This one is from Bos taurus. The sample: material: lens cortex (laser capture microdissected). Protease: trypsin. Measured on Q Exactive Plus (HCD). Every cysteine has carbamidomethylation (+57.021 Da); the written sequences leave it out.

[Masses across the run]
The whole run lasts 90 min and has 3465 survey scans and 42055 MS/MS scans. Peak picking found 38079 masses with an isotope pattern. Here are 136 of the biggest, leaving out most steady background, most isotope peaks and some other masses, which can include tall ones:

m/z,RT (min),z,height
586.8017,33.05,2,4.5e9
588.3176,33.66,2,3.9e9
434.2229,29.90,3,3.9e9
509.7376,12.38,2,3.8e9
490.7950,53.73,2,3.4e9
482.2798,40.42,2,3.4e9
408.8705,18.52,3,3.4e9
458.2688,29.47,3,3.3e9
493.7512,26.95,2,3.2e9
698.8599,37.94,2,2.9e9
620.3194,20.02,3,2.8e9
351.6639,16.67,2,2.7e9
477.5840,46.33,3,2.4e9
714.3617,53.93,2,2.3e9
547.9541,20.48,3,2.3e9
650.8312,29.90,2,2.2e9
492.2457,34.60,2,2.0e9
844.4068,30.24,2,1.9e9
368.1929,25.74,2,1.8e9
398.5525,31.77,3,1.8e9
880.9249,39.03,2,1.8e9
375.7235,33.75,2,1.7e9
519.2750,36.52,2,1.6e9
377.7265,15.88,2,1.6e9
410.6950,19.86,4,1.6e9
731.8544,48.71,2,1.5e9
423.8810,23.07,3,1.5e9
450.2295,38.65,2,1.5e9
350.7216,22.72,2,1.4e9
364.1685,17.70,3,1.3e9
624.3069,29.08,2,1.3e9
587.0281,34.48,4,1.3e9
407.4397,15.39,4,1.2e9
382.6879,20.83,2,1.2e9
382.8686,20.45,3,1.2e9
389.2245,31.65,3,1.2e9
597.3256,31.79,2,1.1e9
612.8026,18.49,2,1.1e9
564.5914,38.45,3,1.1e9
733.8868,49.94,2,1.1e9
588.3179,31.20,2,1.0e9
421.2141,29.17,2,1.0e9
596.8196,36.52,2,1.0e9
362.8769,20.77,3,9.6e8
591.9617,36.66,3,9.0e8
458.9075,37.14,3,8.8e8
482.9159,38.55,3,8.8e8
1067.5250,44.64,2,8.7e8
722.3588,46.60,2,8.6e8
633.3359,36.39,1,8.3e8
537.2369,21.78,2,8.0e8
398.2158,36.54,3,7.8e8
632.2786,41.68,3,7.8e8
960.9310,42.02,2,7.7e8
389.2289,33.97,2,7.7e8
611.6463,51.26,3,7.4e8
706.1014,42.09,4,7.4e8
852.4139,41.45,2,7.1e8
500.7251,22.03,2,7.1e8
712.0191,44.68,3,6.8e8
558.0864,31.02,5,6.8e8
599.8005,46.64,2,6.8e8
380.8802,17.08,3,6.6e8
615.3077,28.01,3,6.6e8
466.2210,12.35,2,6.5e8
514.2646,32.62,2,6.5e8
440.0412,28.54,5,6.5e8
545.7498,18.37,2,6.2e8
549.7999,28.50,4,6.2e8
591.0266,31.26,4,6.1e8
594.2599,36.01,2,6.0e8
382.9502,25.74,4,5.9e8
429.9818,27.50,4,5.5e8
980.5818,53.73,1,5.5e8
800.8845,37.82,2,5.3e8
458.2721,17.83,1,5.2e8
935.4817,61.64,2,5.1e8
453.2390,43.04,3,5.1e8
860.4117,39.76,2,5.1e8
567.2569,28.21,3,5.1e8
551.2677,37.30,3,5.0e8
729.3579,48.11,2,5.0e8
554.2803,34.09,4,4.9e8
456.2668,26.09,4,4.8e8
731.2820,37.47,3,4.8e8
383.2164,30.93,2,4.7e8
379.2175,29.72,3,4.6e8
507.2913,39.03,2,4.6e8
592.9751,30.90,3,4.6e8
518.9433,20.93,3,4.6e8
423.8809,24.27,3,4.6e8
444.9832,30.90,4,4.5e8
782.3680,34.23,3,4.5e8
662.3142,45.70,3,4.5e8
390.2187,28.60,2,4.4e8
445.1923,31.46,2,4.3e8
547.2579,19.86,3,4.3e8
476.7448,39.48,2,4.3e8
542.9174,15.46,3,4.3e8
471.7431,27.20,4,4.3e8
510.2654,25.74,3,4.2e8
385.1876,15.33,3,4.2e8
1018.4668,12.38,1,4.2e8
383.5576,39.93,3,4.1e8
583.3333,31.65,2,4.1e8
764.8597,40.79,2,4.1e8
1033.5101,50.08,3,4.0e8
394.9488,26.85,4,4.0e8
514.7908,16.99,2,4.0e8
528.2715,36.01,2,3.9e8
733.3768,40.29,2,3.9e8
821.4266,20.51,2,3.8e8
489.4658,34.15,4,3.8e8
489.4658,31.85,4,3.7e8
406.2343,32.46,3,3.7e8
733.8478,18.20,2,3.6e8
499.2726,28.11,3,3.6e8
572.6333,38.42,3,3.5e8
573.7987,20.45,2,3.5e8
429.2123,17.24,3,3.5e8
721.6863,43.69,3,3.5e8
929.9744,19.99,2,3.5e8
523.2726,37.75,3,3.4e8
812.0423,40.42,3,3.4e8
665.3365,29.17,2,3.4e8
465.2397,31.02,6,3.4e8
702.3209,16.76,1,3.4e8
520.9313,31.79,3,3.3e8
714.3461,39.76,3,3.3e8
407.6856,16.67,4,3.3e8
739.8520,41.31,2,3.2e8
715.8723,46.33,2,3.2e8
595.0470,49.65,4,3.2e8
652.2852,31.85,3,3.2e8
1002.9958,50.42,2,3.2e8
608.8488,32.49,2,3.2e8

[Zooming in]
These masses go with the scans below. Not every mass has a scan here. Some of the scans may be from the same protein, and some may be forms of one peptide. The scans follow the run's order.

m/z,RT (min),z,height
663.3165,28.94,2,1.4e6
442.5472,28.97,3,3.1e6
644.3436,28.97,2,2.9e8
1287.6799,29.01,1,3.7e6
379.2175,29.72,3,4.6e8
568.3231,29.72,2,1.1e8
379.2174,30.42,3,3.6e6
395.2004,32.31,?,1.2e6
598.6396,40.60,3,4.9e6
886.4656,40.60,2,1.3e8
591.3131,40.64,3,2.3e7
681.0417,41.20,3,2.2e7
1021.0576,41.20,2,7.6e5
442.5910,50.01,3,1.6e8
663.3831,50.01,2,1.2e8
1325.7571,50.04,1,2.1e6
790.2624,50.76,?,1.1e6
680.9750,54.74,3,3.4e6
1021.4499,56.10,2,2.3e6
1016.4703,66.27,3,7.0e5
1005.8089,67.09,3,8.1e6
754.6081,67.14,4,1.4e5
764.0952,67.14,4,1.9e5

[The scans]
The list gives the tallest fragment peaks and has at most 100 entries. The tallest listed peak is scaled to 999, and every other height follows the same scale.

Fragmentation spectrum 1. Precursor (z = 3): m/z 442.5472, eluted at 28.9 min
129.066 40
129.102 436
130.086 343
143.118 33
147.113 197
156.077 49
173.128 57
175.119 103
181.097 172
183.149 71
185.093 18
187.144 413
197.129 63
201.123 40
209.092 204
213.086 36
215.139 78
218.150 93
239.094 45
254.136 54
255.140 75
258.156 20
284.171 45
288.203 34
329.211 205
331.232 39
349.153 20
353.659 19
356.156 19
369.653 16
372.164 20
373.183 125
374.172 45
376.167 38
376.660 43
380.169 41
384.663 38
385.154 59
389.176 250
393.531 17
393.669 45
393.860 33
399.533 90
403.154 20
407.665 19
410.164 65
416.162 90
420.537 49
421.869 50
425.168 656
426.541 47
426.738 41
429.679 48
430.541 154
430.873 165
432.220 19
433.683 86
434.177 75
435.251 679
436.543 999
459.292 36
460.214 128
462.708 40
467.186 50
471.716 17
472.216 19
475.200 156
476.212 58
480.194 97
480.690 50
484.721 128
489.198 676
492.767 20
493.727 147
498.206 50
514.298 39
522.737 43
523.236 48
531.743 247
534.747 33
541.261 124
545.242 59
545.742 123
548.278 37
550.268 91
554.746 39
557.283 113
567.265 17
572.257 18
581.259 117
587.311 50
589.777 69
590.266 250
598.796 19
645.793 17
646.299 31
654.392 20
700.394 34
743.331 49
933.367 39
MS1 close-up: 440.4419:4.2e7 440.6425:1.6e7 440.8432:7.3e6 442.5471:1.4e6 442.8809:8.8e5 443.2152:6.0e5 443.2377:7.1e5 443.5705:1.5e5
Assignments: 436.54 (parent-H2O³⁺); 129.10 (y1-H2O); 130.09 (y1-NH3); 209.09 (b2-H2O); 147.11 (y1); 493.73 (y9²⁺); 484.72 (y9-H2O²⁺); 541.26 (y10-H2O²⁺); 218.15 (y2); 550.27 (y10²⁺); 399.53 (y11³⁺); 385.15 (y7-NH3²⁺); 393.67 (y7²⁺); 201.12 (y2-NH3); 331.23 (y3); 384.66 (y7-H2O²⁺); 459.29 (y4); 598.80 (y11²⁺)
Peptide: EPITVSSDQIAK + a calcium ion in place of two protons (+37.947 Da) (site open)
P(correct): 90%

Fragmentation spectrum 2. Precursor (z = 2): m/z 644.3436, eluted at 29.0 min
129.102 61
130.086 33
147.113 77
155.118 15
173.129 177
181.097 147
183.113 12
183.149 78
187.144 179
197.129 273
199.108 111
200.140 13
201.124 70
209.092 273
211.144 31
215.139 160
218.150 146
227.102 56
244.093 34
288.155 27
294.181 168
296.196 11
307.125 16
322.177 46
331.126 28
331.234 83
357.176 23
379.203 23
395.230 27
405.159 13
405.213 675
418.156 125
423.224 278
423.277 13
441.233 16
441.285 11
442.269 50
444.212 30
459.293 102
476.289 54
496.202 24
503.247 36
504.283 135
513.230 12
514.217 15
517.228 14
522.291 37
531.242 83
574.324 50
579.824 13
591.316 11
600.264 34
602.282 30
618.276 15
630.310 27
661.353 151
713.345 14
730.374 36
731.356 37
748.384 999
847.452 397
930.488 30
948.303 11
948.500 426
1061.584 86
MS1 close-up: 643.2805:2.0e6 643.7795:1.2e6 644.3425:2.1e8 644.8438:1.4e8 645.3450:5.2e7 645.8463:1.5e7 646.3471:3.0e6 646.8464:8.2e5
Relative to scan 1, this peptide measures about 37.95 Da lighter. The peaks in common include scan 1's y1, y2, y3 and y4. Moved by the same mass, divided by the ion's charge: that scan's y11²⁺ to 579.82.
Assignments: 748.38 (y7); 948.50 (y9); 847.45 (y8); 423.22 (b4-H2O); 197.13 (internal IT-H2O); 209.09 (b2-H2O); 187.14 (internal IT-CO); 215.14 (internal IT); 661.35 (y6); 218.15 (y2); 418.16 (internal SSDQ); 199.11 (a2); 459.29 (y4); 1061.58 (y10); 331.23 (y3); 183.15 (internal PI-CO); 147.11 (y1); 201.12 (y2-NH3); 129.10 (y1-H2O); 227.10 (b2); 442.27 (y4-NH3); 574.32 (y5); 322.18 (b3-H2O); 522.29 (b5-H2O); 731.36 (y7-NH3); 730.37 (y7-H2O); 244.09 (internal DQ); 130.09 (y1-NH3); 211.14 (internal PI); 930.49 (y9-H2O); 444.21 (internal SDQI); 331.13 (internal SDQ); 288.16 (internal TVS); 357.18 (internal DQI); 441.23 (b4); 200.14 (y2-H2O); 579.82 (y11²⁺); 441.29 (y4-H2O)
Peptide: EPITVSSDQIAK
P(correct): 99%

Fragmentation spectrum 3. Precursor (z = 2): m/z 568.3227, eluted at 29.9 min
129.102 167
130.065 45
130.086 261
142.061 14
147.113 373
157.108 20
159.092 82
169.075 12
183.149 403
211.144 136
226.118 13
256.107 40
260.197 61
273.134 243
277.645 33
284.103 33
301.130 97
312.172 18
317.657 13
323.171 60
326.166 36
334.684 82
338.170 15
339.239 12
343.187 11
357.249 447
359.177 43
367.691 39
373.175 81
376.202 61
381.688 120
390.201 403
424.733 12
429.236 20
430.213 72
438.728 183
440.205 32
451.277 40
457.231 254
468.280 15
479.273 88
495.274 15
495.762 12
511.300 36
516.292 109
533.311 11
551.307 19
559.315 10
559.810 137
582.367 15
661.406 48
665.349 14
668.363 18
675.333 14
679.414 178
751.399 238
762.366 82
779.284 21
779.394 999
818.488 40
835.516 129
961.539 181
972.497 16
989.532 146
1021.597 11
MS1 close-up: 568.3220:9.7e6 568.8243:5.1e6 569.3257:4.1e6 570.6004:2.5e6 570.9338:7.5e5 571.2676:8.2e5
Assignments: 779.39 (b6); 357.25 (y3); 390.20 (b6²⁺); 183.15 (internal PI-CO); 147.11 (y1); 130.09 (y1-NH3); 457.23 (b3); 273.13 (a2); 751.40 (a6); 438.73 (b7²⁺); 961.54 (a8); 679.41 (y6); 129.10 (y1-H2O); 989.53 (b8); 559.81 (parent-NH3²⁺); 211.14 (internal PI); 835.52 (y7); 381.69 (b6-NH3²⁺); 301.13 (b2); 479.27 (internal RPPQ); 762.37 (b6-NH3); 159.09 (imm(W)); 430.21 (b7-NH3²⁺); 260.20 (y2); 323.17 (internal PPQ); 818.49 (y7-NH3); 511.30 (y8²⁺); 284.10 (b2-NH3); 277.65 (b4²⁺); 440.21 (b3-NH3); 429.24 (a3); 972.50 (b8-NH3); 468.28 (y4-NH3); 495.27 (b8²⁺); 582.37 (y5); 317.66 (b5-NH3²⁺); 226.12 (internal PQ); 339.24 (y3-H2O); 1021.60 (y8); 343.19 (internal WR); 533.31 (internal PPQPI); 559.32 (parent-H2O²⁺)
Peptide: NWRPPQPIK
P(correct): 99%

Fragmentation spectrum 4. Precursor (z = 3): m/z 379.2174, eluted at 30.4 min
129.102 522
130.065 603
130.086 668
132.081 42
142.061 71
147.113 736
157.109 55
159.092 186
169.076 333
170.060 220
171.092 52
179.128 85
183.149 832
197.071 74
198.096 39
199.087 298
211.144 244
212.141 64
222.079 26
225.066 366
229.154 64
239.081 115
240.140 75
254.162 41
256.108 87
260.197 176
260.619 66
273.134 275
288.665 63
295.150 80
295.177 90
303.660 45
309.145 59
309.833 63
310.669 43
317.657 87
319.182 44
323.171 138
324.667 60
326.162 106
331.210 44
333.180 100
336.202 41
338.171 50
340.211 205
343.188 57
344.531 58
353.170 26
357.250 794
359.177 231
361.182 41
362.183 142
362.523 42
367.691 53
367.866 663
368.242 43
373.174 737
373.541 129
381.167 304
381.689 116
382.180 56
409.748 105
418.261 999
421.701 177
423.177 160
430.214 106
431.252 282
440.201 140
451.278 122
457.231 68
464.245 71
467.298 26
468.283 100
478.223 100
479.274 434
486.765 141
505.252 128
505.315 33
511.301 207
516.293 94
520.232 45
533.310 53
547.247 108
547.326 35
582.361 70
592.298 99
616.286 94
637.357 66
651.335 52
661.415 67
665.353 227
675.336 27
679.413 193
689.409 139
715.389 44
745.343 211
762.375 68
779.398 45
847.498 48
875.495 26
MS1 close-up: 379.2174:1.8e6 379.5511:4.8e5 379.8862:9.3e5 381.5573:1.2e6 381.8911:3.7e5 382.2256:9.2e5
Same neutral mass as scan 3, in a different charge state. Shared peaks include scan 3's b3, b6, y1, y2, y3, y5, y6 and y8²⁺.
Assignments: 418.26 (y7²⁺); 357.25 (y3); 147.11 (y1); 130.09 (y1-NH3); 129.10 (y1-H2O); 479.27 (internal RPPQ); 273.13 (a2); 511.30 (y8²⁺); 340.21 (y6²⁺); 679.41 (y6); 159.09 (imm(W)); 260.20 (y2); 440.20 (b3-NH3); 323.17 (internal PPQ); 373.54 (parent-NH3³⁺); 381.69 (b6-NH3²⁺); 430.21 (b7-NH3²⁺); 409.75 (y7-NH3²⁺); 468.28 (y4-NH3); 317.66 (b5-NH3²⁺); 179.13 (y3²⁺); 582.36 (y5); 457.23 (b3); 762.38 (b6-NH3); 533.31 (internal PPQPI); 651.34 (b5); 779.40 (b6); 467.30 (y4-H2O)
Peptide: NWRPPQPIK
P(correct): 99%

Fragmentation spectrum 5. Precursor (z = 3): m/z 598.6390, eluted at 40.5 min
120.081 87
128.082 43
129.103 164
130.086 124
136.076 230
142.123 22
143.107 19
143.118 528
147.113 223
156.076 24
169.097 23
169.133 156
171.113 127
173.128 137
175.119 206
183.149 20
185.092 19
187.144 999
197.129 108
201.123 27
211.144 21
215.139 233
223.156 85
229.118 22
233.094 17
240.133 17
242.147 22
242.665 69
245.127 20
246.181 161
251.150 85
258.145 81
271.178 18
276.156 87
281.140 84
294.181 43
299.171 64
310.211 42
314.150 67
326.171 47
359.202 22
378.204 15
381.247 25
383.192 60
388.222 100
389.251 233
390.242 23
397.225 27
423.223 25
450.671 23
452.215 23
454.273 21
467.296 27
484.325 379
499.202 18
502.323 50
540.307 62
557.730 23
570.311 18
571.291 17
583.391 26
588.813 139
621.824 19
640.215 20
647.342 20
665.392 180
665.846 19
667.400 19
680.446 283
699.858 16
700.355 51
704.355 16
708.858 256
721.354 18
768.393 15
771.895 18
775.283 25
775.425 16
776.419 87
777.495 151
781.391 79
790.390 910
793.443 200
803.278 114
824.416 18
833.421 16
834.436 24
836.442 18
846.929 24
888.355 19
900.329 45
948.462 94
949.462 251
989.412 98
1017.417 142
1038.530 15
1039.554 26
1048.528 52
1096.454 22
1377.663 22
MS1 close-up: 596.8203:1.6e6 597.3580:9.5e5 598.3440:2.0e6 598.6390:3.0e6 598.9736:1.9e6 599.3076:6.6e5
Assignments: 187.14 (a2); 790.39 (y14²⁺); 484.33 (y4); 680.45 (y6); 708.86 (y13²⁺); 215.14 (b2); 389.25 (y7²⁺); 136.08 (imm(Y)); 175.12 (y1); 777.50 (y7); 1017.42 (b9); 197.13 (b2-H2O); 989.41 (a9); 781.39 (y14-H2O²⁺); 242.67 (y4²⁺); 294.18 (internal PPV); 310.21 (internal VPL); 467.30 (y4-NH3); 583.39 (y5); 423.22 (internal EPPV); 846.93 (y15²⁺); 1096.45 (b10-H2O); 211.14 (internal PL); 183.15 (internal PL-CO); 621.82 (y11²⁺); 699.86 (y13-H2O²⁺); 378.20 (b3)
Peptide: TLYSSAENEPPVPLVR, carrying a sodium ion in place of a proton (+21.982 Da) at an undetermined site
P(correct): 90%

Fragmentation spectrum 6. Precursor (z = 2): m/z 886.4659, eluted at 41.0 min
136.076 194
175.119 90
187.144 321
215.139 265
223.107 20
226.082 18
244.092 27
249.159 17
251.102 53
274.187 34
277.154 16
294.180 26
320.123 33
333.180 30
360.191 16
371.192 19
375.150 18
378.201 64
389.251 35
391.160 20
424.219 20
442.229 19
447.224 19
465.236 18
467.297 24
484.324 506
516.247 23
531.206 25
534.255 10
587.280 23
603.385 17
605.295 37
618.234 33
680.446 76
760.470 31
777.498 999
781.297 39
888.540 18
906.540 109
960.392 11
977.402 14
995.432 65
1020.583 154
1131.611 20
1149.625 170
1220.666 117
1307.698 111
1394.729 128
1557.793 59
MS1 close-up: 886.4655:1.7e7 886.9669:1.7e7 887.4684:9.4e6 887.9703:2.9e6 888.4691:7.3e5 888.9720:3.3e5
Against scan 5, the neutral mass is about 21.98 Da lighter. Shared peaks include scan 5's b2, b3, y1, y4, y6 and y7. Shifted by that mass: that scan's b9 to 995.43.
Assignments: 777.50 (y7); 484.32 (y4); 187.14 (a2); 215.14 (b2); 136.08 (imm(Y)); 1149.63 (y10); 1020.58 (y9); 1394.73 (y13); 1220.67 (y11); 1307.70 (y12); 906.54 (y8); 175.12 (y1); 680.45 (y6); 995.43 (b9); 378.20 (b3); 1557.79 (y14); 251.10 (internal YS); 605.30 (b6-H2O); 274.19 (y2); 760.47 (y7-NH3); 244.09 (internal EN); 294.18 (internal PPV); 467.30 (y4-NH3); 1131.61 (y10-H2O); 223.11 (internal YS-CO); 447.22 (b4-H2O); 465.24 (b4); 226.08 (internal EN-H2O); 375.15 (internal SSAE); 603.39 (internal PPVPLV); 249.16 (internal LY-CO); 277.15 (internal LY); 360.19 (b3-H2O); 534.26 (b5-H2O)
Peptide: TLYSSAENEPPVPLVR
P(correct): 99%

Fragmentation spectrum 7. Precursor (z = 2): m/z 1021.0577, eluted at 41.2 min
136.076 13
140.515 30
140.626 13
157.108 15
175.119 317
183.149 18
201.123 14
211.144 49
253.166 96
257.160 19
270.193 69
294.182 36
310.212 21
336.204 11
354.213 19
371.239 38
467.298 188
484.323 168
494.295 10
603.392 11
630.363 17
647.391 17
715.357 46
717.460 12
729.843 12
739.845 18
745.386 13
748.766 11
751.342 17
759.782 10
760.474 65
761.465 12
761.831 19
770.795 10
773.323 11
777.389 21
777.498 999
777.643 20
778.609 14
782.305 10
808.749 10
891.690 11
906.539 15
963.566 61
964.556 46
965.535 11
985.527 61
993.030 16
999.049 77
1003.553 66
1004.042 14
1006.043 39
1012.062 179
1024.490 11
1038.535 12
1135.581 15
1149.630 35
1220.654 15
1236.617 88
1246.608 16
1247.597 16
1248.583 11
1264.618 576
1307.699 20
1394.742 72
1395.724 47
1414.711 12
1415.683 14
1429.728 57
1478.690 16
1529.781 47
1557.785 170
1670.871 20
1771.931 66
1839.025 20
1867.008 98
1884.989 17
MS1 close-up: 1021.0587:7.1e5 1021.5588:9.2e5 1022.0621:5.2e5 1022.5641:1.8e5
Against scan 6, this peptide measures about 269.18 Da heavier. Shared peaks include that scan's y1, y7, y8, y10, y11, y12 and y13. Moved by the same mass: scan 6's b2 to 484.32 (b4 here), b3 to 647.39 (b5 here), b9 to 1264.62 (b11 here).
Assignments: 777.50 (y7); 1264.62 (b11); 175.12 (y1); 467.30 (b4-NH3); 1012.06 (parent-H2O²⁺); 1557.79 (b14); 484.32 (b4); 1867.01 (b17); 253.17 (b2-NH3); 1236.62 (a11); 1394.74 (y13); 270.19 (b2); 1771.93 (y16); 1003.55 (y9-NH3); 760.47 (y7-NH3); 211.14 (internal PL); 371.24 (b3); 294.18 (internal PPV); 1149.63 (y10); 310.21 (internal VPL); 1670.87 (y15); 1307.70 (y12); 354.21 (b3-NH3); 257.16 (y2-NH3); 183.15 (internal PL-CO); 630.36 (b5-NH3); 647.39 (b5); 1246.61 (b11-H2O); 1247.60 (b11-NH3); 157.11 (y1-H2O); 1220.65 (y11); 1135.58 (b10); 906.54 (y8); 136.08 (imm(Y))
Peptide: LRTLYSSAENEPPVPLVR
P(correct): 99%

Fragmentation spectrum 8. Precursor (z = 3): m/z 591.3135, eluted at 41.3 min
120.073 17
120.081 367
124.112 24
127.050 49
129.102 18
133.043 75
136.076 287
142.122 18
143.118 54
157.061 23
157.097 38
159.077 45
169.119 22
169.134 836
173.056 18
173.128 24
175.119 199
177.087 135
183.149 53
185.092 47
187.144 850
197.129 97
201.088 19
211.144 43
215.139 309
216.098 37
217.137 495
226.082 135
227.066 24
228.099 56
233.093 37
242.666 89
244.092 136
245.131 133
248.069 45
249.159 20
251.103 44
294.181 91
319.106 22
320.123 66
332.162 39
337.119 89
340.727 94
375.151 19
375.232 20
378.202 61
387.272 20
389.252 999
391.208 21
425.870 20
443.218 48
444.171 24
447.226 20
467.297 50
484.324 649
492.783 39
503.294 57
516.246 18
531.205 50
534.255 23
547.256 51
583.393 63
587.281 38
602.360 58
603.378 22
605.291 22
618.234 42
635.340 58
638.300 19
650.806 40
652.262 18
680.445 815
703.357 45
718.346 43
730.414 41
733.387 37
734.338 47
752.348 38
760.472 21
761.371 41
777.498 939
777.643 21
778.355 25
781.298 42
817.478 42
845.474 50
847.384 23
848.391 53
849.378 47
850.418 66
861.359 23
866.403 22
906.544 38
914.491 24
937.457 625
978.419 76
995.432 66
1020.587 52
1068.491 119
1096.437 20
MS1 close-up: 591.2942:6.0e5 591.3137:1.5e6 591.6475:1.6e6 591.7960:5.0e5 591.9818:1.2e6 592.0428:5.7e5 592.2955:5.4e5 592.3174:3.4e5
Same neutral mass as scan 6, at another charge and at about the same time. The peaks in common include scan 6's b3, b9, y1, y4, y6, y7, y8 and y9.
Assignments: 389.25 (y7²⁺); 777.50 (y7); 187.14 (a2); 680.45 (y6); 484.32 (y4); 215.14 (b2); 136.08 (imm(Y)); 175.12 (y1); 244.09 (internal EN); 226.08 (internal EN-H2O); 197.13 (b2-H2O); 340.73 (y6²⁺); 294.18 (internal PPV); 242.67 (y4²⁺); 995.43 (b9); 583.39 (y5); 378.20 (b3); 183.15 (internal PL-CO); 1020.59 (y9); 467.30 (y4-NH3); 734.34 (b7-H2O); 159.08 (internal SA); 251.10 (internal YS); 211.14 (internal PL); 752.35 (b7); 906.54 (y8); 233.09 (internal YS-H2O); 216.10 (internal EN-CO); 444.17 (internal AENE); 534.26 (b5-H2O); 605.29 (b6-H2O); 760.47 (y7-NH3); 387.27 (y3); 447.23 (b4-H2O); 375.15 (internal SSAE); 201.09 (internal AE)
Peptide: TLYSSAENEPPVPLVR
P(correct): 99%

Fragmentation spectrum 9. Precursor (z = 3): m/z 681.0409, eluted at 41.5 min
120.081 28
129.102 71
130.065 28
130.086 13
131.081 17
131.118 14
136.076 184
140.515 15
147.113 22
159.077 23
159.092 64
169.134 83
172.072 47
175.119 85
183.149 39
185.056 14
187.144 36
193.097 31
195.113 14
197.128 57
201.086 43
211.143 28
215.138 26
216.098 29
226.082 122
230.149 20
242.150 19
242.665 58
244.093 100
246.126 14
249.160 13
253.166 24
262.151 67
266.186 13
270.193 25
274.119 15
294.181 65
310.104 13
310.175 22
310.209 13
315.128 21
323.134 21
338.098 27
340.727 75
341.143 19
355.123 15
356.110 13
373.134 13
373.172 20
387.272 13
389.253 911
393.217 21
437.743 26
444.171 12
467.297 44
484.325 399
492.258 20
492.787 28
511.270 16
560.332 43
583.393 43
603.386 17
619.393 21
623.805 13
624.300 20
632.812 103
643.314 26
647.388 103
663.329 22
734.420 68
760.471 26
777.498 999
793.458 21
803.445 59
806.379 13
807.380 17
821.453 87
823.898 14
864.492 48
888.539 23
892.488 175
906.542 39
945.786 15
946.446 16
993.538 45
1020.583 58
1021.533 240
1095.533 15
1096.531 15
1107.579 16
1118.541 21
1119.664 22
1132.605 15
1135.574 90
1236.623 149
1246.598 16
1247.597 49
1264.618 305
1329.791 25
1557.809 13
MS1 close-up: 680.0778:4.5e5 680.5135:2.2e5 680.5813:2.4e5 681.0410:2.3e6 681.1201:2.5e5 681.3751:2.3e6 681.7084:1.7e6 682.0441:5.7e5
Same neutral mass as scan 7, in a different charge state and at about the same time. The peaks in common include scan 7's b2, b4, b5, b10, b11, y1, y7 and y8.
Assignments: 777.50 (y7); 389.25 (y7²⁺); 484.33 (b4); 1264.62 (b11); 1021.53 (b9); 136.08 (imm(Y)); 892.49 (b8); 1236.62 (a11); 226.08 (internal EN-H2O); 647.39 (b5); 632.81 (b11²⁺); 244.09 (internal EN); 1135.57 (b10); 821.45 (b7); 175.12 (y1); 169.13 (internal PV-CO); 340.73 (y6²⁺); 734.42 (b6); 294.18 (internal PPV); 803.45 (b7-H2O); 242.67 (b4²⁺); 1020.58 (y9); 197.13 (internal PV); 1247.60 (b11-NH3); 864.49 (a8); 993.54 (a9); 467.30 (b4-NH3); 583.39 (y5); 201.09 (internal AE); 906.54 (y8); 183.15 (internal PL-CO); 187.14 (internal TL-CO); 216.10 (internal EN-CO); 211.14 (internal PL); 215.14 (internal TL); 437.74 (b8-H2O²⁺); 760.47 (y7-NH3); 270.19 (b2); 253.17 (b2-NH3); 159.08 (internal SA); 888.54 (y8-H2O); 315.13 (internal AEN); 619.39 (a5); 793.46 (a7); 1118.54 (b10-NH3); 323.13 (internal NEP-H2O); 624.30 (b11-NH3²⁺); 341.14 (internal NEP); 603.39 (internal PPVPLV); 131.08 (internal SA-CO); 1246.60 (b11-H2O); 1107.58 (a10); 511.27 (b9²⁺); 355.12 (internal ENE-H2O); 1132.61 (y10-NH3); 195.11 (internal PP); 623.81 (b11-H2O²⁺); 387.27 (y3); 373.13 (internal ENE); 444.17 (internal AENE)
Peptide: LRTLYSSAENEPPVPLVR
P(correct): 99%

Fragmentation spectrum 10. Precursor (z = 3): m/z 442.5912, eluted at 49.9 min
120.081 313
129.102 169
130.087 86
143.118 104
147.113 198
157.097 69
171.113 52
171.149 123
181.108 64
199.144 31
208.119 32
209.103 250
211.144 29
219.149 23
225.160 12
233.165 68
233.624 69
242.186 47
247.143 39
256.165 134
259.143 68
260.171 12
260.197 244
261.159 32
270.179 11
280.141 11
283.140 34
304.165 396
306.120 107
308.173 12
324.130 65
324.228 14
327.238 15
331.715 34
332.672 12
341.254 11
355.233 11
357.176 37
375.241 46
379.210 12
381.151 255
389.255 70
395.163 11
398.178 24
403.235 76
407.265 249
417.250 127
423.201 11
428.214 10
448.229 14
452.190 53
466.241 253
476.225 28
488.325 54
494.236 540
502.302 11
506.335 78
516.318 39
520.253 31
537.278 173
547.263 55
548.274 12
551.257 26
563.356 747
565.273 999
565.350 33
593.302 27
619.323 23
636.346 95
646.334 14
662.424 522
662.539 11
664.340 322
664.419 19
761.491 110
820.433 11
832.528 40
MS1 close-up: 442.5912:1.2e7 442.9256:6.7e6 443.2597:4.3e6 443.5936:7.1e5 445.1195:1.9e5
Assignments: 565.27 (b6); 563.36 (y5); 494.24 (b5); 662.42 (y6); 304.17 (internal GVF); 664.34 (b7); 120.08 (imm(F)); 381.15 (b4); 466.24 (a5); 209.10 (b2); 407.27 (y3); 260.20 (y2); 147.11 (y1); 537.28 (a6); 129.10 (y1-H2O); 256.17 (internal VVG); 417.25 (internal GVFL); 171.15 (internal VV-CO); 761.49 (y7); 306.12 (b3-H2O); 143.12 (internal GI-CO); 636.35 (a7); 130.09 (y1-NH3); 506.34 (y4); 403.24 (internal VGVF); 389.26 (y3-H2O); 157.10 (internal VG); 233.17 (internal FL-CO); 324.13 (b3); 181.11 (a2); 547.26 (b6-H2O); 488.33 (y4-H2O); 171.11 (internal GI); 242.19 (y2-H2O); 832.53 (y8); 247.14 (internal VF); 357.18 (internal ADGI); 331.72 (y6²⁺); 283.14 (b6²⁺); 261.16 (internal FL); 199.14 (internal VV); 476.23 (b5-H2O); 219.15 (internal VF-CO); 646.33 (b7-H2O); 332.67 (b7²⁺); 270.18 (internal AVV); 820.43 (b9); 355.23 (internal VVGV)
Peptide: HADGIAVVGVFLK
P(correct): 99%

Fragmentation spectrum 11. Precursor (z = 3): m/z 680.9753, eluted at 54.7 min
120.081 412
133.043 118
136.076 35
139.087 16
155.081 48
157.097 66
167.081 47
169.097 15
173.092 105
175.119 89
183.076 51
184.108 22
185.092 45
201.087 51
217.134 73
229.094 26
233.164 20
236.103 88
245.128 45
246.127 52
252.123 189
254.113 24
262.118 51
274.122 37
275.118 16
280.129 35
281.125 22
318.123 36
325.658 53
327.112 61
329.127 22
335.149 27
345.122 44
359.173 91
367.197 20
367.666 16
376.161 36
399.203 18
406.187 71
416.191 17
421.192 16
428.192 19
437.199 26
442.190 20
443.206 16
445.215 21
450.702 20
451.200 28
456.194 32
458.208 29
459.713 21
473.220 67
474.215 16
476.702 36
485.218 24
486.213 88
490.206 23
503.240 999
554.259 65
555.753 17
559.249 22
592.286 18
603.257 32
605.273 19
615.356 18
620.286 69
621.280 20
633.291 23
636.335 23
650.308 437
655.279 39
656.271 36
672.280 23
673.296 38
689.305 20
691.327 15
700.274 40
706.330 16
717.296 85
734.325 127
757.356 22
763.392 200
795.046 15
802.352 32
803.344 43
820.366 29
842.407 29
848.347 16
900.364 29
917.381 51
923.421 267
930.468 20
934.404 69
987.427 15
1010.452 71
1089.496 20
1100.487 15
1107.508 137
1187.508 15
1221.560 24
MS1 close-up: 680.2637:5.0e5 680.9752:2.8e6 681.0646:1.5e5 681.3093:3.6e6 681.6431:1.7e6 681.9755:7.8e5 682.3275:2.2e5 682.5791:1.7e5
Assignments: 503.24 (y4); 650.31 (y5); 120.08 (imm(F)); 923.42 (y7); 763.39 (y6); 252.12 (y4²⁺); 1107.51 (y9); 734.33 (internal PFNNFN); 133.04 (imm(C(cam))); 173.09 (a2); 359.17 (internal PFN); 175.12 (y1); 486.21 (y4-NH3); 217.13 (internal PF-CO); 406.19 (y3); 1010.45 (y8); 934.40 (b8); 620.29 (internal PFNNF); 157.10 (internal PS-CO); 554.26 (y9²⁺); 327.11 (internal PSC-H2O); 325.66 (y5²⁺); 246.13 (internal CL-CO); 262.12 (internal FN); 183.08 (b2-H2O); 201.09 (b2); 917.38 (b8-NH3); 167.08 (internal PS-H2O); 245.13 (internal PF); 185.09 (internal PS); 345.12 (internal PSC); 803.34 (b7-NH3); 655.28 (b6-H2O); 673.30 (b6); 274.12 (internal CL); 318.12 (y2-NH3); 656.27 (b6-NH3); 376.16 (internal FNN); 280.13 (b3-H2O); 802.35 (b7-H2O); 458.21 (internal PSCL); 820.37 (b7); 335.15 (y2); 229.09 (internal NN); 1221.56 (y10); 490.21 (internal NNFN); 559.25 (b5); 329.13 (internal PAC); 1089.50 (y9-H2O); 605.27 (internal PSCLF); 421.19 (internal CLF); 169.10 (internal AP); 1100.49 (b10-H2O)
Peptide: EAPFNNFNPSCLFPACR
P(correct): 99%

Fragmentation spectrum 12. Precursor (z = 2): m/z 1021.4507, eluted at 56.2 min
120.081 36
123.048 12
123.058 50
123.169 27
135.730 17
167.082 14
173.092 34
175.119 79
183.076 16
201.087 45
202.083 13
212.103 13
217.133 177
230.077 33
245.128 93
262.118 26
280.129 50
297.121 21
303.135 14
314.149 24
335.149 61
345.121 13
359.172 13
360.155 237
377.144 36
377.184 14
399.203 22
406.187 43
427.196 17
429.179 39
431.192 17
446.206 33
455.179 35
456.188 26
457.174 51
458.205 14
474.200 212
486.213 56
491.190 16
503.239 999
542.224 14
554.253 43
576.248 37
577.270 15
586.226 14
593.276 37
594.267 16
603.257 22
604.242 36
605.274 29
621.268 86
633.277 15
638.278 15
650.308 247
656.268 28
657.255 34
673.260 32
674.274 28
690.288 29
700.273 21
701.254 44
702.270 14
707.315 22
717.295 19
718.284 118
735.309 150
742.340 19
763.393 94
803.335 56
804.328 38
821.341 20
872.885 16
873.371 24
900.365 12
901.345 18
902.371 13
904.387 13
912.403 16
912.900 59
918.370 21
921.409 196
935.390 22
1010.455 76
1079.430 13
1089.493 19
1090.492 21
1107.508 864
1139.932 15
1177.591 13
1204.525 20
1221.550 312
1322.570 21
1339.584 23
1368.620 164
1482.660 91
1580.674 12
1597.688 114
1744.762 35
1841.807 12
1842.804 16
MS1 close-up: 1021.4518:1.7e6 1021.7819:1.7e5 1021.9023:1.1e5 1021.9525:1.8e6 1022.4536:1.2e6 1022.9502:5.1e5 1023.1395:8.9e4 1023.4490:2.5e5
Relative to scan 11, the neutral mass is about 0.98 Da heavier. Recurring here: scan 11's y3, y4, y5, y6, y8, y9, y9²⁺ and y10. Shifted by that mass: that scan's b6 to 674.27, b7 to 821.34, b8 to 935.39.
Assignments: 503.24 (y4); 1107.51 (y9); 1221.55 (y10); 650.31 (y5); 360.16 (internal PFN(+0.98)); 474.20 (internal PFN(+0.98)N); 921.41 (y15²⁺); 217.13 (internal PF-CO); 1368.62 (y11); 735.31 (internal PFN(+0.98)NFN); 1597.69 (y13); 763.39 (y6); 245.13 (internal PF); 1482.66 (y12); 621.27 (internal PFN(+0.98)NF); 175.12 (y1); 1010.46 (y8); 335.15 (y2); 912.90 (y15-NH3²⁺); 486.21 (y4-NH3); 803.34 (b7-H2O); 280.13 (b3-H2O); 201.09 (b2); 406.19 (y3); 554.25 (y9²⁺); 804.33 (b7-NH3); 120.08 (imm(F)); 377.14 (internal FN(+0.98)N); 1744.76 (y14); 657.26 (b6-NH3); 173.09 (a2); 230.08 (internal N(+0.98)N); 446.21 (internal FNPS); 605.27 (internal PSCLF); 656.27 (b6-H2O); 674.27 (b6); 262.12 (internal NF); 935.39 (b8); 1090.49 (y9-H2O M+1); 918.37 (b8-NH3); 821.34 (b7); 1204.53 (y10-NH3); 1089.49 (y9-H2O); 431.19 (internal APFN(+0.98)); 427.20 (b4-H2O); 183.08 (b2-H2O); 912.40 (y15-H2O²⁺); 872.89 (y14²⁺); 491.19 (internal N(+0.98)NFN); 1842.80 (y15 M+1); 633.28 (y5-NH3); 458.21 (internal PSCL); 542.22 (b5-H2O); 345.12 (internal PSC); 212.10 (internal NP); 359.17 (internal FNP); 202.08 (internal N(+0.98)N-CO); 1841.81 (y15); 1580.67 (y13-NH3)
Peptide: EAPFN(+0.98)NFNPSCLFPACR
P(correct): 99%

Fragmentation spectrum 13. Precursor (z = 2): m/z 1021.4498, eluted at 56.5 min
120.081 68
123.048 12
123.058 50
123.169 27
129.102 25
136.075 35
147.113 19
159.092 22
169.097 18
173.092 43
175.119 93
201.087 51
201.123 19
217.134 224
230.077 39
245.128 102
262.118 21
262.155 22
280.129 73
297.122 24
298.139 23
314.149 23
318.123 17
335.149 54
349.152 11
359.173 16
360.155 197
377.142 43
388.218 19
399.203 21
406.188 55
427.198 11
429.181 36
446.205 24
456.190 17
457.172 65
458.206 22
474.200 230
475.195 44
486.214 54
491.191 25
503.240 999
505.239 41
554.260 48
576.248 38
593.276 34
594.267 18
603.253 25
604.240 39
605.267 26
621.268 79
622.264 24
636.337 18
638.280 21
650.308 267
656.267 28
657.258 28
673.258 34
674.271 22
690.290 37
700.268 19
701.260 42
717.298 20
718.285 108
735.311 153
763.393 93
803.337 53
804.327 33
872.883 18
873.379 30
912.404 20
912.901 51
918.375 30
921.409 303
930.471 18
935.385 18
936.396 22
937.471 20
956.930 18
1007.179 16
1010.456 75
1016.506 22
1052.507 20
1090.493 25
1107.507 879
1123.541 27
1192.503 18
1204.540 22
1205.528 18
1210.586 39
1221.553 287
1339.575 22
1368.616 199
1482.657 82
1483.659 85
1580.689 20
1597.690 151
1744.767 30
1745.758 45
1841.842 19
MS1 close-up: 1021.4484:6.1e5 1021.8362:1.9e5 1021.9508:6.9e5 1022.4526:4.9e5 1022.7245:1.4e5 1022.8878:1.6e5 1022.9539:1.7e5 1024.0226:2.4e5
Same precursor as scan 12 and at about the same time. Recurring here: that scan's y9²⁺, y10, y11, y12, y13, y14, y14²⁺ and y15²⁺.
Assignments: 503.24 (y4); 1107.51 (y9); 921.41 (y15²⁺); 1221.55 (y10); 650.31 (y5); 474.20 (internal PFN(+0.98)N); 217.13 (internal PF-CO); 1368.62 (y11); 360.16 (internal PFN(+0.98)); 735.31 (internal PFN(+0.98)NFN); 1597.69 (y13); 245.13 (internal PF); 175.12 (y1); 763.39 (y6); 1483.66 (y12 M+1); 1482.66 (y12); 621.27 (internal PFN(+0.98)NF); 1010.46 (y8); 280.13 (b3-H2O); 120.08 (imm(F)); 406.19 (y3); 335.15 (y2); 486.21 (y4-NH3); 803.34 (b7-H2O); 201.09 (b2); 912.90 (y15-NH3²⁺); 554.26 (y9²⁺); 1745.76 (y14 M+1); 173.09 (a2); 230.08 (internal N(+0.98)N); 804.33 (b7-NH3); 873.38 (y14²⁺ M+1); 1744.77 (y14); 656.27 (b6-H2O); 657.26 (b6-NH3); 491.19 (internal N(+0.98)NFN); 446.21 (internal FNPS); 298.14 (b3); 458.21 (internal PSCL); 262.12 (internal NF); 912.40 (y15-H2O²⁺); 956.93 (y16²⁺); 935.39 (b8); 872.88 (y14²⁺); 169.10 (internal AP); 318.12 (y2-NH3); 359.17 (internal FNP); 427.20 (b4-H2O)
Peptide: EAPFN(+0.98)NFNPSCLFPACR
P(correct): 95%

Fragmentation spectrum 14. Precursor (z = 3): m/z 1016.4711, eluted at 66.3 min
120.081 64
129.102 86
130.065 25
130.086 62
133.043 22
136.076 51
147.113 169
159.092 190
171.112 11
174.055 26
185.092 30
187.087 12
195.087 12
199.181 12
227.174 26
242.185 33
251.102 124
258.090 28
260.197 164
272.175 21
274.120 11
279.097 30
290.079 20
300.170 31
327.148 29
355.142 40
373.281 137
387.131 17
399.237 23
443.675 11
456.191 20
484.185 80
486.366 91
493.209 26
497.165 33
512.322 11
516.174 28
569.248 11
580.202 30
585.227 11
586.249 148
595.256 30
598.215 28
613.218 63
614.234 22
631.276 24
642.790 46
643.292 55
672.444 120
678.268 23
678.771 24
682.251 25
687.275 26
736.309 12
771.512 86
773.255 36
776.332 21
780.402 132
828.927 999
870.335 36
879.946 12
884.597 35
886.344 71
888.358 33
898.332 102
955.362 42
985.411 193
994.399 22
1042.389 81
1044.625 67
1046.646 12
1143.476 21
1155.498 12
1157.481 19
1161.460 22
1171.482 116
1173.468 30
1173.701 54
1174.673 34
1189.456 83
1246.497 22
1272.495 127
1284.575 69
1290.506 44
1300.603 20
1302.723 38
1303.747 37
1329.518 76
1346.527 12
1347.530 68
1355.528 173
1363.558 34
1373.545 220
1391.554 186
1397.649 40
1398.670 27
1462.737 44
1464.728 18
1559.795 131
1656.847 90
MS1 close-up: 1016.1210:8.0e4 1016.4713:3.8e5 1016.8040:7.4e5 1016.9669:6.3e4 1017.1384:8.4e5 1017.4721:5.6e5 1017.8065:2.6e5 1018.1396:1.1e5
Assignments: 828.93 (y13²⁺); 1373.55 (b11-H2O); 159.09 (imm(W)); 1391.55 (b11); 147.11 (y1); 260.20 (y2); 373.28 (y3); 780.40 (y12²⁺); 1559.80 (y12); 1272.50 (b10-H2O); 251.10 (a2); 672.44 (y5); 898.33 (b6); 486.37 (y4); 1656.85 (y13); 771.51 (y6); 129.10 (y1-H2O); 1189.46 (b9); 1042.39 (b8); 484.19 (internal PPCE); 1044.63 (y8); 120.08 (imm(F)); 130.09 (y1-NH3); 136.08 (imm(Y)); 1290.51 (b10); 1462.74 (y11); 955.36 (b7); 355.14 (internal PPC); 1302.72 (y10); 773.26 (internal PPCEEC); 870.34 (a6); 884.60 (y7); 1363.56 (a11); 242.19 (y2-H2O); 497.17 (b3); 300.17 (internal WL); 580.20 (b4-H2O); 279.10 (b2); 516.17 (internal PCEE); 258.09 (internal PC); 598.22 (b4); 227.17 (internal LL); 687.28 (b11-H2O²⁺); 399.24 (internal IVW); 1161.46 (a9); 133.04 (imm(C(cam))); 272.18 (internal WL-CO); 456.19 (internal TPPC); 290.08 (internal CE); 387.13 (internal PCE); 199.18 (internal LL-CO); 195.09 (internal HG); 274.12 (internal CI); 512.32 (internal IVWL)
Peptide: DYW(+31.99)TYHGSFTTPPCEECIVWLLLK
P(correct): 90%

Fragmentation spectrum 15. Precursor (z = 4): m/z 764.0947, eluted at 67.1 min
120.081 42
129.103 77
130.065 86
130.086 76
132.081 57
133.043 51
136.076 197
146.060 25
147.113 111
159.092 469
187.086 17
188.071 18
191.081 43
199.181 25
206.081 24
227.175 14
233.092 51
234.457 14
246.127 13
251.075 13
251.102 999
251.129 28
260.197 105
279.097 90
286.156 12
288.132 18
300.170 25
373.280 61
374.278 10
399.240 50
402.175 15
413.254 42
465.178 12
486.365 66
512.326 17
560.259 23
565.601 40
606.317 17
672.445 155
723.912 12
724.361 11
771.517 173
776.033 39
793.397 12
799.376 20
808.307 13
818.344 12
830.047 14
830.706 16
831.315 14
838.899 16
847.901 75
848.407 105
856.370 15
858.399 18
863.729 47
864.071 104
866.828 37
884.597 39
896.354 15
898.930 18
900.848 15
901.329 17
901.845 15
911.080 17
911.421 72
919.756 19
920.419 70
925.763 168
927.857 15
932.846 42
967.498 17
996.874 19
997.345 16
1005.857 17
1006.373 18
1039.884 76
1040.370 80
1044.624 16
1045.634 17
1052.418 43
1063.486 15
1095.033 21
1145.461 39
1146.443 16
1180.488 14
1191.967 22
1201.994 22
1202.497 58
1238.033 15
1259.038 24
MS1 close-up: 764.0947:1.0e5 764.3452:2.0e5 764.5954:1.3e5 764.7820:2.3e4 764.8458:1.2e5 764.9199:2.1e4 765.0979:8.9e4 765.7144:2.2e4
Relative to scan 14, the neutral mass is about 5.96 Da heavier. The peaks in common include scan 14's y1, y2, y3, y4, y5, y6, y7 and y8.
Assignments: 251.10 (a2); 159.09 (imm(W)); 136.08 (imm(Y)); 771.52 (y6); 925.76 (y22³⁺); 672.45 (y5); 147.11 (y1); 260.20 (y2); 848.41 (y13²⁺ M+1); 864.07 (y21³⁺ M+1); 279.10 (b2); 129.10 (y1-H2O); 130.09 (y1-NH3); 847.90 (y13²⁺); 486.37 (y4); 373.28 (y3); 133.04 (imm(C(cam))); 399.24 (internal IVW); 863.73 (y21³⁺); 413.25 (internal WLL); 120.08 (imm(F)); 884.60 (y7); 300.17 (internal WL); 199.18 (internal LL-CO); 799.38 (y12²⁺); 288.13 (internal WT); 1045.63 (y8 M+1); 512.33 (internal IVWL); 606.32 (y9²⁺); 1044.62 (y8); 838.90 (y13-H2O²⁺); 402.18 (internal TYH); 830.05 (y20³⁺); 227.18 (internal LL); 286.16 (internal VW); 465.18 (b3)
Peptide: DYWTYHGSFTTPPCEECIVWLLLK plus a calcium ion in place of two protons (+37.947 Da), site not determined
P(correct): 90%

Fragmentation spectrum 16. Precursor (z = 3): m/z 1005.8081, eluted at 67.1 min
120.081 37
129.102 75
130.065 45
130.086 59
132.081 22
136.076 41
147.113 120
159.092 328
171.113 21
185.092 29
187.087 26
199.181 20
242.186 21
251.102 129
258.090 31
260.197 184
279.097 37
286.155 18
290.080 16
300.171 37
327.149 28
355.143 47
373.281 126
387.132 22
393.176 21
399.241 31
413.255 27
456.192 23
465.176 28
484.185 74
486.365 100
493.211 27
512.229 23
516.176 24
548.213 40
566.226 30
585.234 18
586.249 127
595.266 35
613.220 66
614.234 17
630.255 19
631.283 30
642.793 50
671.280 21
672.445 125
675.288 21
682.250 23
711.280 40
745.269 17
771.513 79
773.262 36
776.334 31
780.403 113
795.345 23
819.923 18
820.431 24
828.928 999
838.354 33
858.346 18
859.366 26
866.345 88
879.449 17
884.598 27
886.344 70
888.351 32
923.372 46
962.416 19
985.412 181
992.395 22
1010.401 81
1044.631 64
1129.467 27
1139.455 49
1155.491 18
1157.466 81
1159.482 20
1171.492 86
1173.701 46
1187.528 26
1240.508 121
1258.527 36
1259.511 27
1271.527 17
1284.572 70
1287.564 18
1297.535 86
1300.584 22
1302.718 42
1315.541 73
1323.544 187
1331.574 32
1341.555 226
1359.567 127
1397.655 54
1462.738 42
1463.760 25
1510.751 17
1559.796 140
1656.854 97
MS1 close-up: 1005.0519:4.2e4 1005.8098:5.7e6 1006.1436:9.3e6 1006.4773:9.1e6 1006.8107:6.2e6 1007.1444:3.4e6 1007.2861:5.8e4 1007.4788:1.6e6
Compared with scan 14, this peptide measures about 31.99 Da lighter. Recurring here: that scan's y7, y8, y10, y11, y12, y12²⁺, y13 and y13²⁺. Shifted by that mass: that scan's b3 to 465.18, b4 to 566.23, b6 to 866.35, b7 to 923.37, b8 to 1010.40.
Assignments: 828.93 (y13²⁺); 159.09 (imm(W)); 1341.56 (b11-H2O); 260.20 (y2); 1559.80 (y12); 251.10 (a2); 1359.57 (b11); 373.28 (y3); 672.45 (y5); 1240.51 (b10-H2O); 147.11 (y1); 780.40 (y12²⁺); 486.37 (y4); 1656.85 (y13); 866.35 (b6); 1157.47 (b9); 1010.40 (b8); 771.51 (y6); 129.10 (y1-H2O); 484.19 (internal PPCE); 1044.63 (y8); 130.09 (y1-NH3); 1139.46 (b9-H2O); 355.14 (internal PPC); 923.37 (b7); 1462.74 (y11); 1302.72 (y10); 136.08 (imm(Y)); 711.28 (b5-H2O); 548.21 (b4-H2O); 120.08 (imm(F)); 279.10 (b2); 300.17 (internal WL); 1258.53 (b10); 773.26 (internal PPCEEC); 838.35 (a6); 1331.57 (a11); 258.09 (internal PC); 399.24 (internal IVW); 566.23 (b4); 465.18 (b3); 413.26 (internal WLL); 884.60 (y7); 516.18 (internal PCEE); 820.43 (y13-H2O²⁺ M+1); 456.19 (internal TPPC); 387.13 (internal PCE); 992.40 (b8-H2O); 242.19 (y2-H2O); 393.18 (internal GSFT); 671.28 (b11-H2O²⁺); 286.16 (internal VW); 819.92 (y13-H2O²⁺); 879.45 (y14²⁺); 290.08 (internal CE)
Peptide: DYWTYHGSFTTPPCEECIVWLLLK
P(correct): 99%

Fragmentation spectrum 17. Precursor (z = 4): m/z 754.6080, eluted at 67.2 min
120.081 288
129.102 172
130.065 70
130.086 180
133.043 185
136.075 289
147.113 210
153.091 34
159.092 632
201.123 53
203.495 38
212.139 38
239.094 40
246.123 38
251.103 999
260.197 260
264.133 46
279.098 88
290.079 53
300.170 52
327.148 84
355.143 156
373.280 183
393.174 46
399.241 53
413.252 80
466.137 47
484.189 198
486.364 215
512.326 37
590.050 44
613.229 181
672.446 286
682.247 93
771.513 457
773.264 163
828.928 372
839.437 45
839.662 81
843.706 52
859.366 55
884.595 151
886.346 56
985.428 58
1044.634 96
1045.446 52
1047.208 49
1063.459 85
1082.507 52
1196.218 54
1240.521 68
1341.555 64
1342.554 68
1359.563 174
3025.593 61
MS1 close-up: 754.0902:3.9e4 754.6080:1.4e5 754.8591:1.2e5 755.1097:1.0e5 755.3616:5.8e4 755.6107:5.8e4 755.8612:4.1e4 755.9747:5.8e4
Same neutral mass as scan 16, at another charge and at about the same time. Recurring here: scan 16's y2, y3, y4, y5, y6, y7, y8 and y13²⁺.
Assignments: 251.10 (a2); 159.09 (imm(W)); 771.51 (y6); 828.93 (y13²⁺); 136.08 (imm(Y)); 120.08 (imm(F)); 672.45 (y5); 260.20 (y2); 486.36 (y4); 147.11 (y1); 484.19 (internal PPCE); 133.04 (imm(C(cam))); 373.28 (y3); 613.23 (internal PPCEE); 130.09 (y1-NH3); 1359.56 (b11); 129.10 (y1-H2O); 773.26 (internal PPCEEC); 355.14 (internal PPC); 884.60 (y7); 1044.63 (y8); 279.10 (b2); 413.25 (internal WLL); 1342.55 (b11-H2O M+1); 1341.56 (b11-H2O); 399.24 (internal IVW); 290.08 (internal CE); 300.17 (internal WL); 393.17 (internal GSFT); 512.33 (internal IVWL)
Peptide: DYWTYHGSFTTPPCEECIVWLLLK
P(correct): 90%

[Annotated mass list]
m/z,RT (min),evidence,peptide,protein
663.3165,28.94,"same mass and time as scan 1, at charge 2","EPITVSSDQIAK, carrying a calcium ion in place of two protons (+37.947 Da) at an undetermined site",CA3
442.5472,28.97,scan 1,EPITVSSDQIAK with a calcium ion in place of two protons (+37.947 Da) (unlocalised),CA3
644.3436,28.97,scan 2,EPITVSSDQIAK,CA3
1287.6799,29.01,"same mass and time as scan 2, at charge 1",EPITVSSDQIAK,CA3
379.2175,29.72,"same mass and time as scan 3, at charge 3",NWRPPQPIK,CA3
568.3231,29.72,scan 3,NWRPPQPIK,CA3
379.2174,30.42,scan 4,NWRPPQPIK,CA3
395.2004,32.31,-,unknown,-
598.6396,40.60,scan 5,"TLYSSAENEPPVPLVR and a sodium ion in place of a proton (+21.982 Da), position not fixed by the fragments",CA3
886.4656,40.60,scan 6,TLYSSAENEPPVPLVR,CA3
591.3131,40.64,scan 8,TLYSSAENEPPVPLVR,CA3
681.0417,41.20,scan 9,LRTLYSSAENEPPVPLVR,CA3
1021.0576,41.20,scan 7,LRTLYSSAENEPPVPLVR,CA3
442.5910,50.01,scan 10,HADGIAVVGVFLK,CA3
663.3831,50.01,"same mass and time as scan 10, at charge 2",HADGIAVVGVFLK,CA3
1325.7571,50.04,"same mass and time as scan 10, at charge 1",HADGIAVVGVFLK,CA3
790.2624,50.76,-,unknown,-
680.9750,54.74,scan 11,EAPFNNFNPSCLFPACR,CA3
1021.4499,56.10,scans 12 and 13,EAPFN(+0.98)NFNPSCLFPACR,CA3
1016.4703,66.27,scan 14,DYW(+31.99)TYHGSFTTPPCEECIVWLLLK,CA3
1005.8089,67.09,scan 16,DYWTYHGSFTTPPCEECIVWLLLK,CA3
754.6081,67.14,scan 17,DYWTYHGSFTTPPCEECIVWLLLK,CA3
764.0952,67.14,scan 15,DYWTYHGSFTTPPCEECIVWLLLK with a calcium ion in place of two protons (+37.947 Da); the site is not settled,CA3

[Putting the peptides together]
- Scans 1, 2, 3, 4, 5, 6, 7, 8, 9, 10, 11, 12, 13, 14, 15, 16 and 17: 7 peptides of Carbonic anhydrase 3 (CA3, Q3SZX4). These scans cover residues 136-148 and 172-251 of its 260 residues.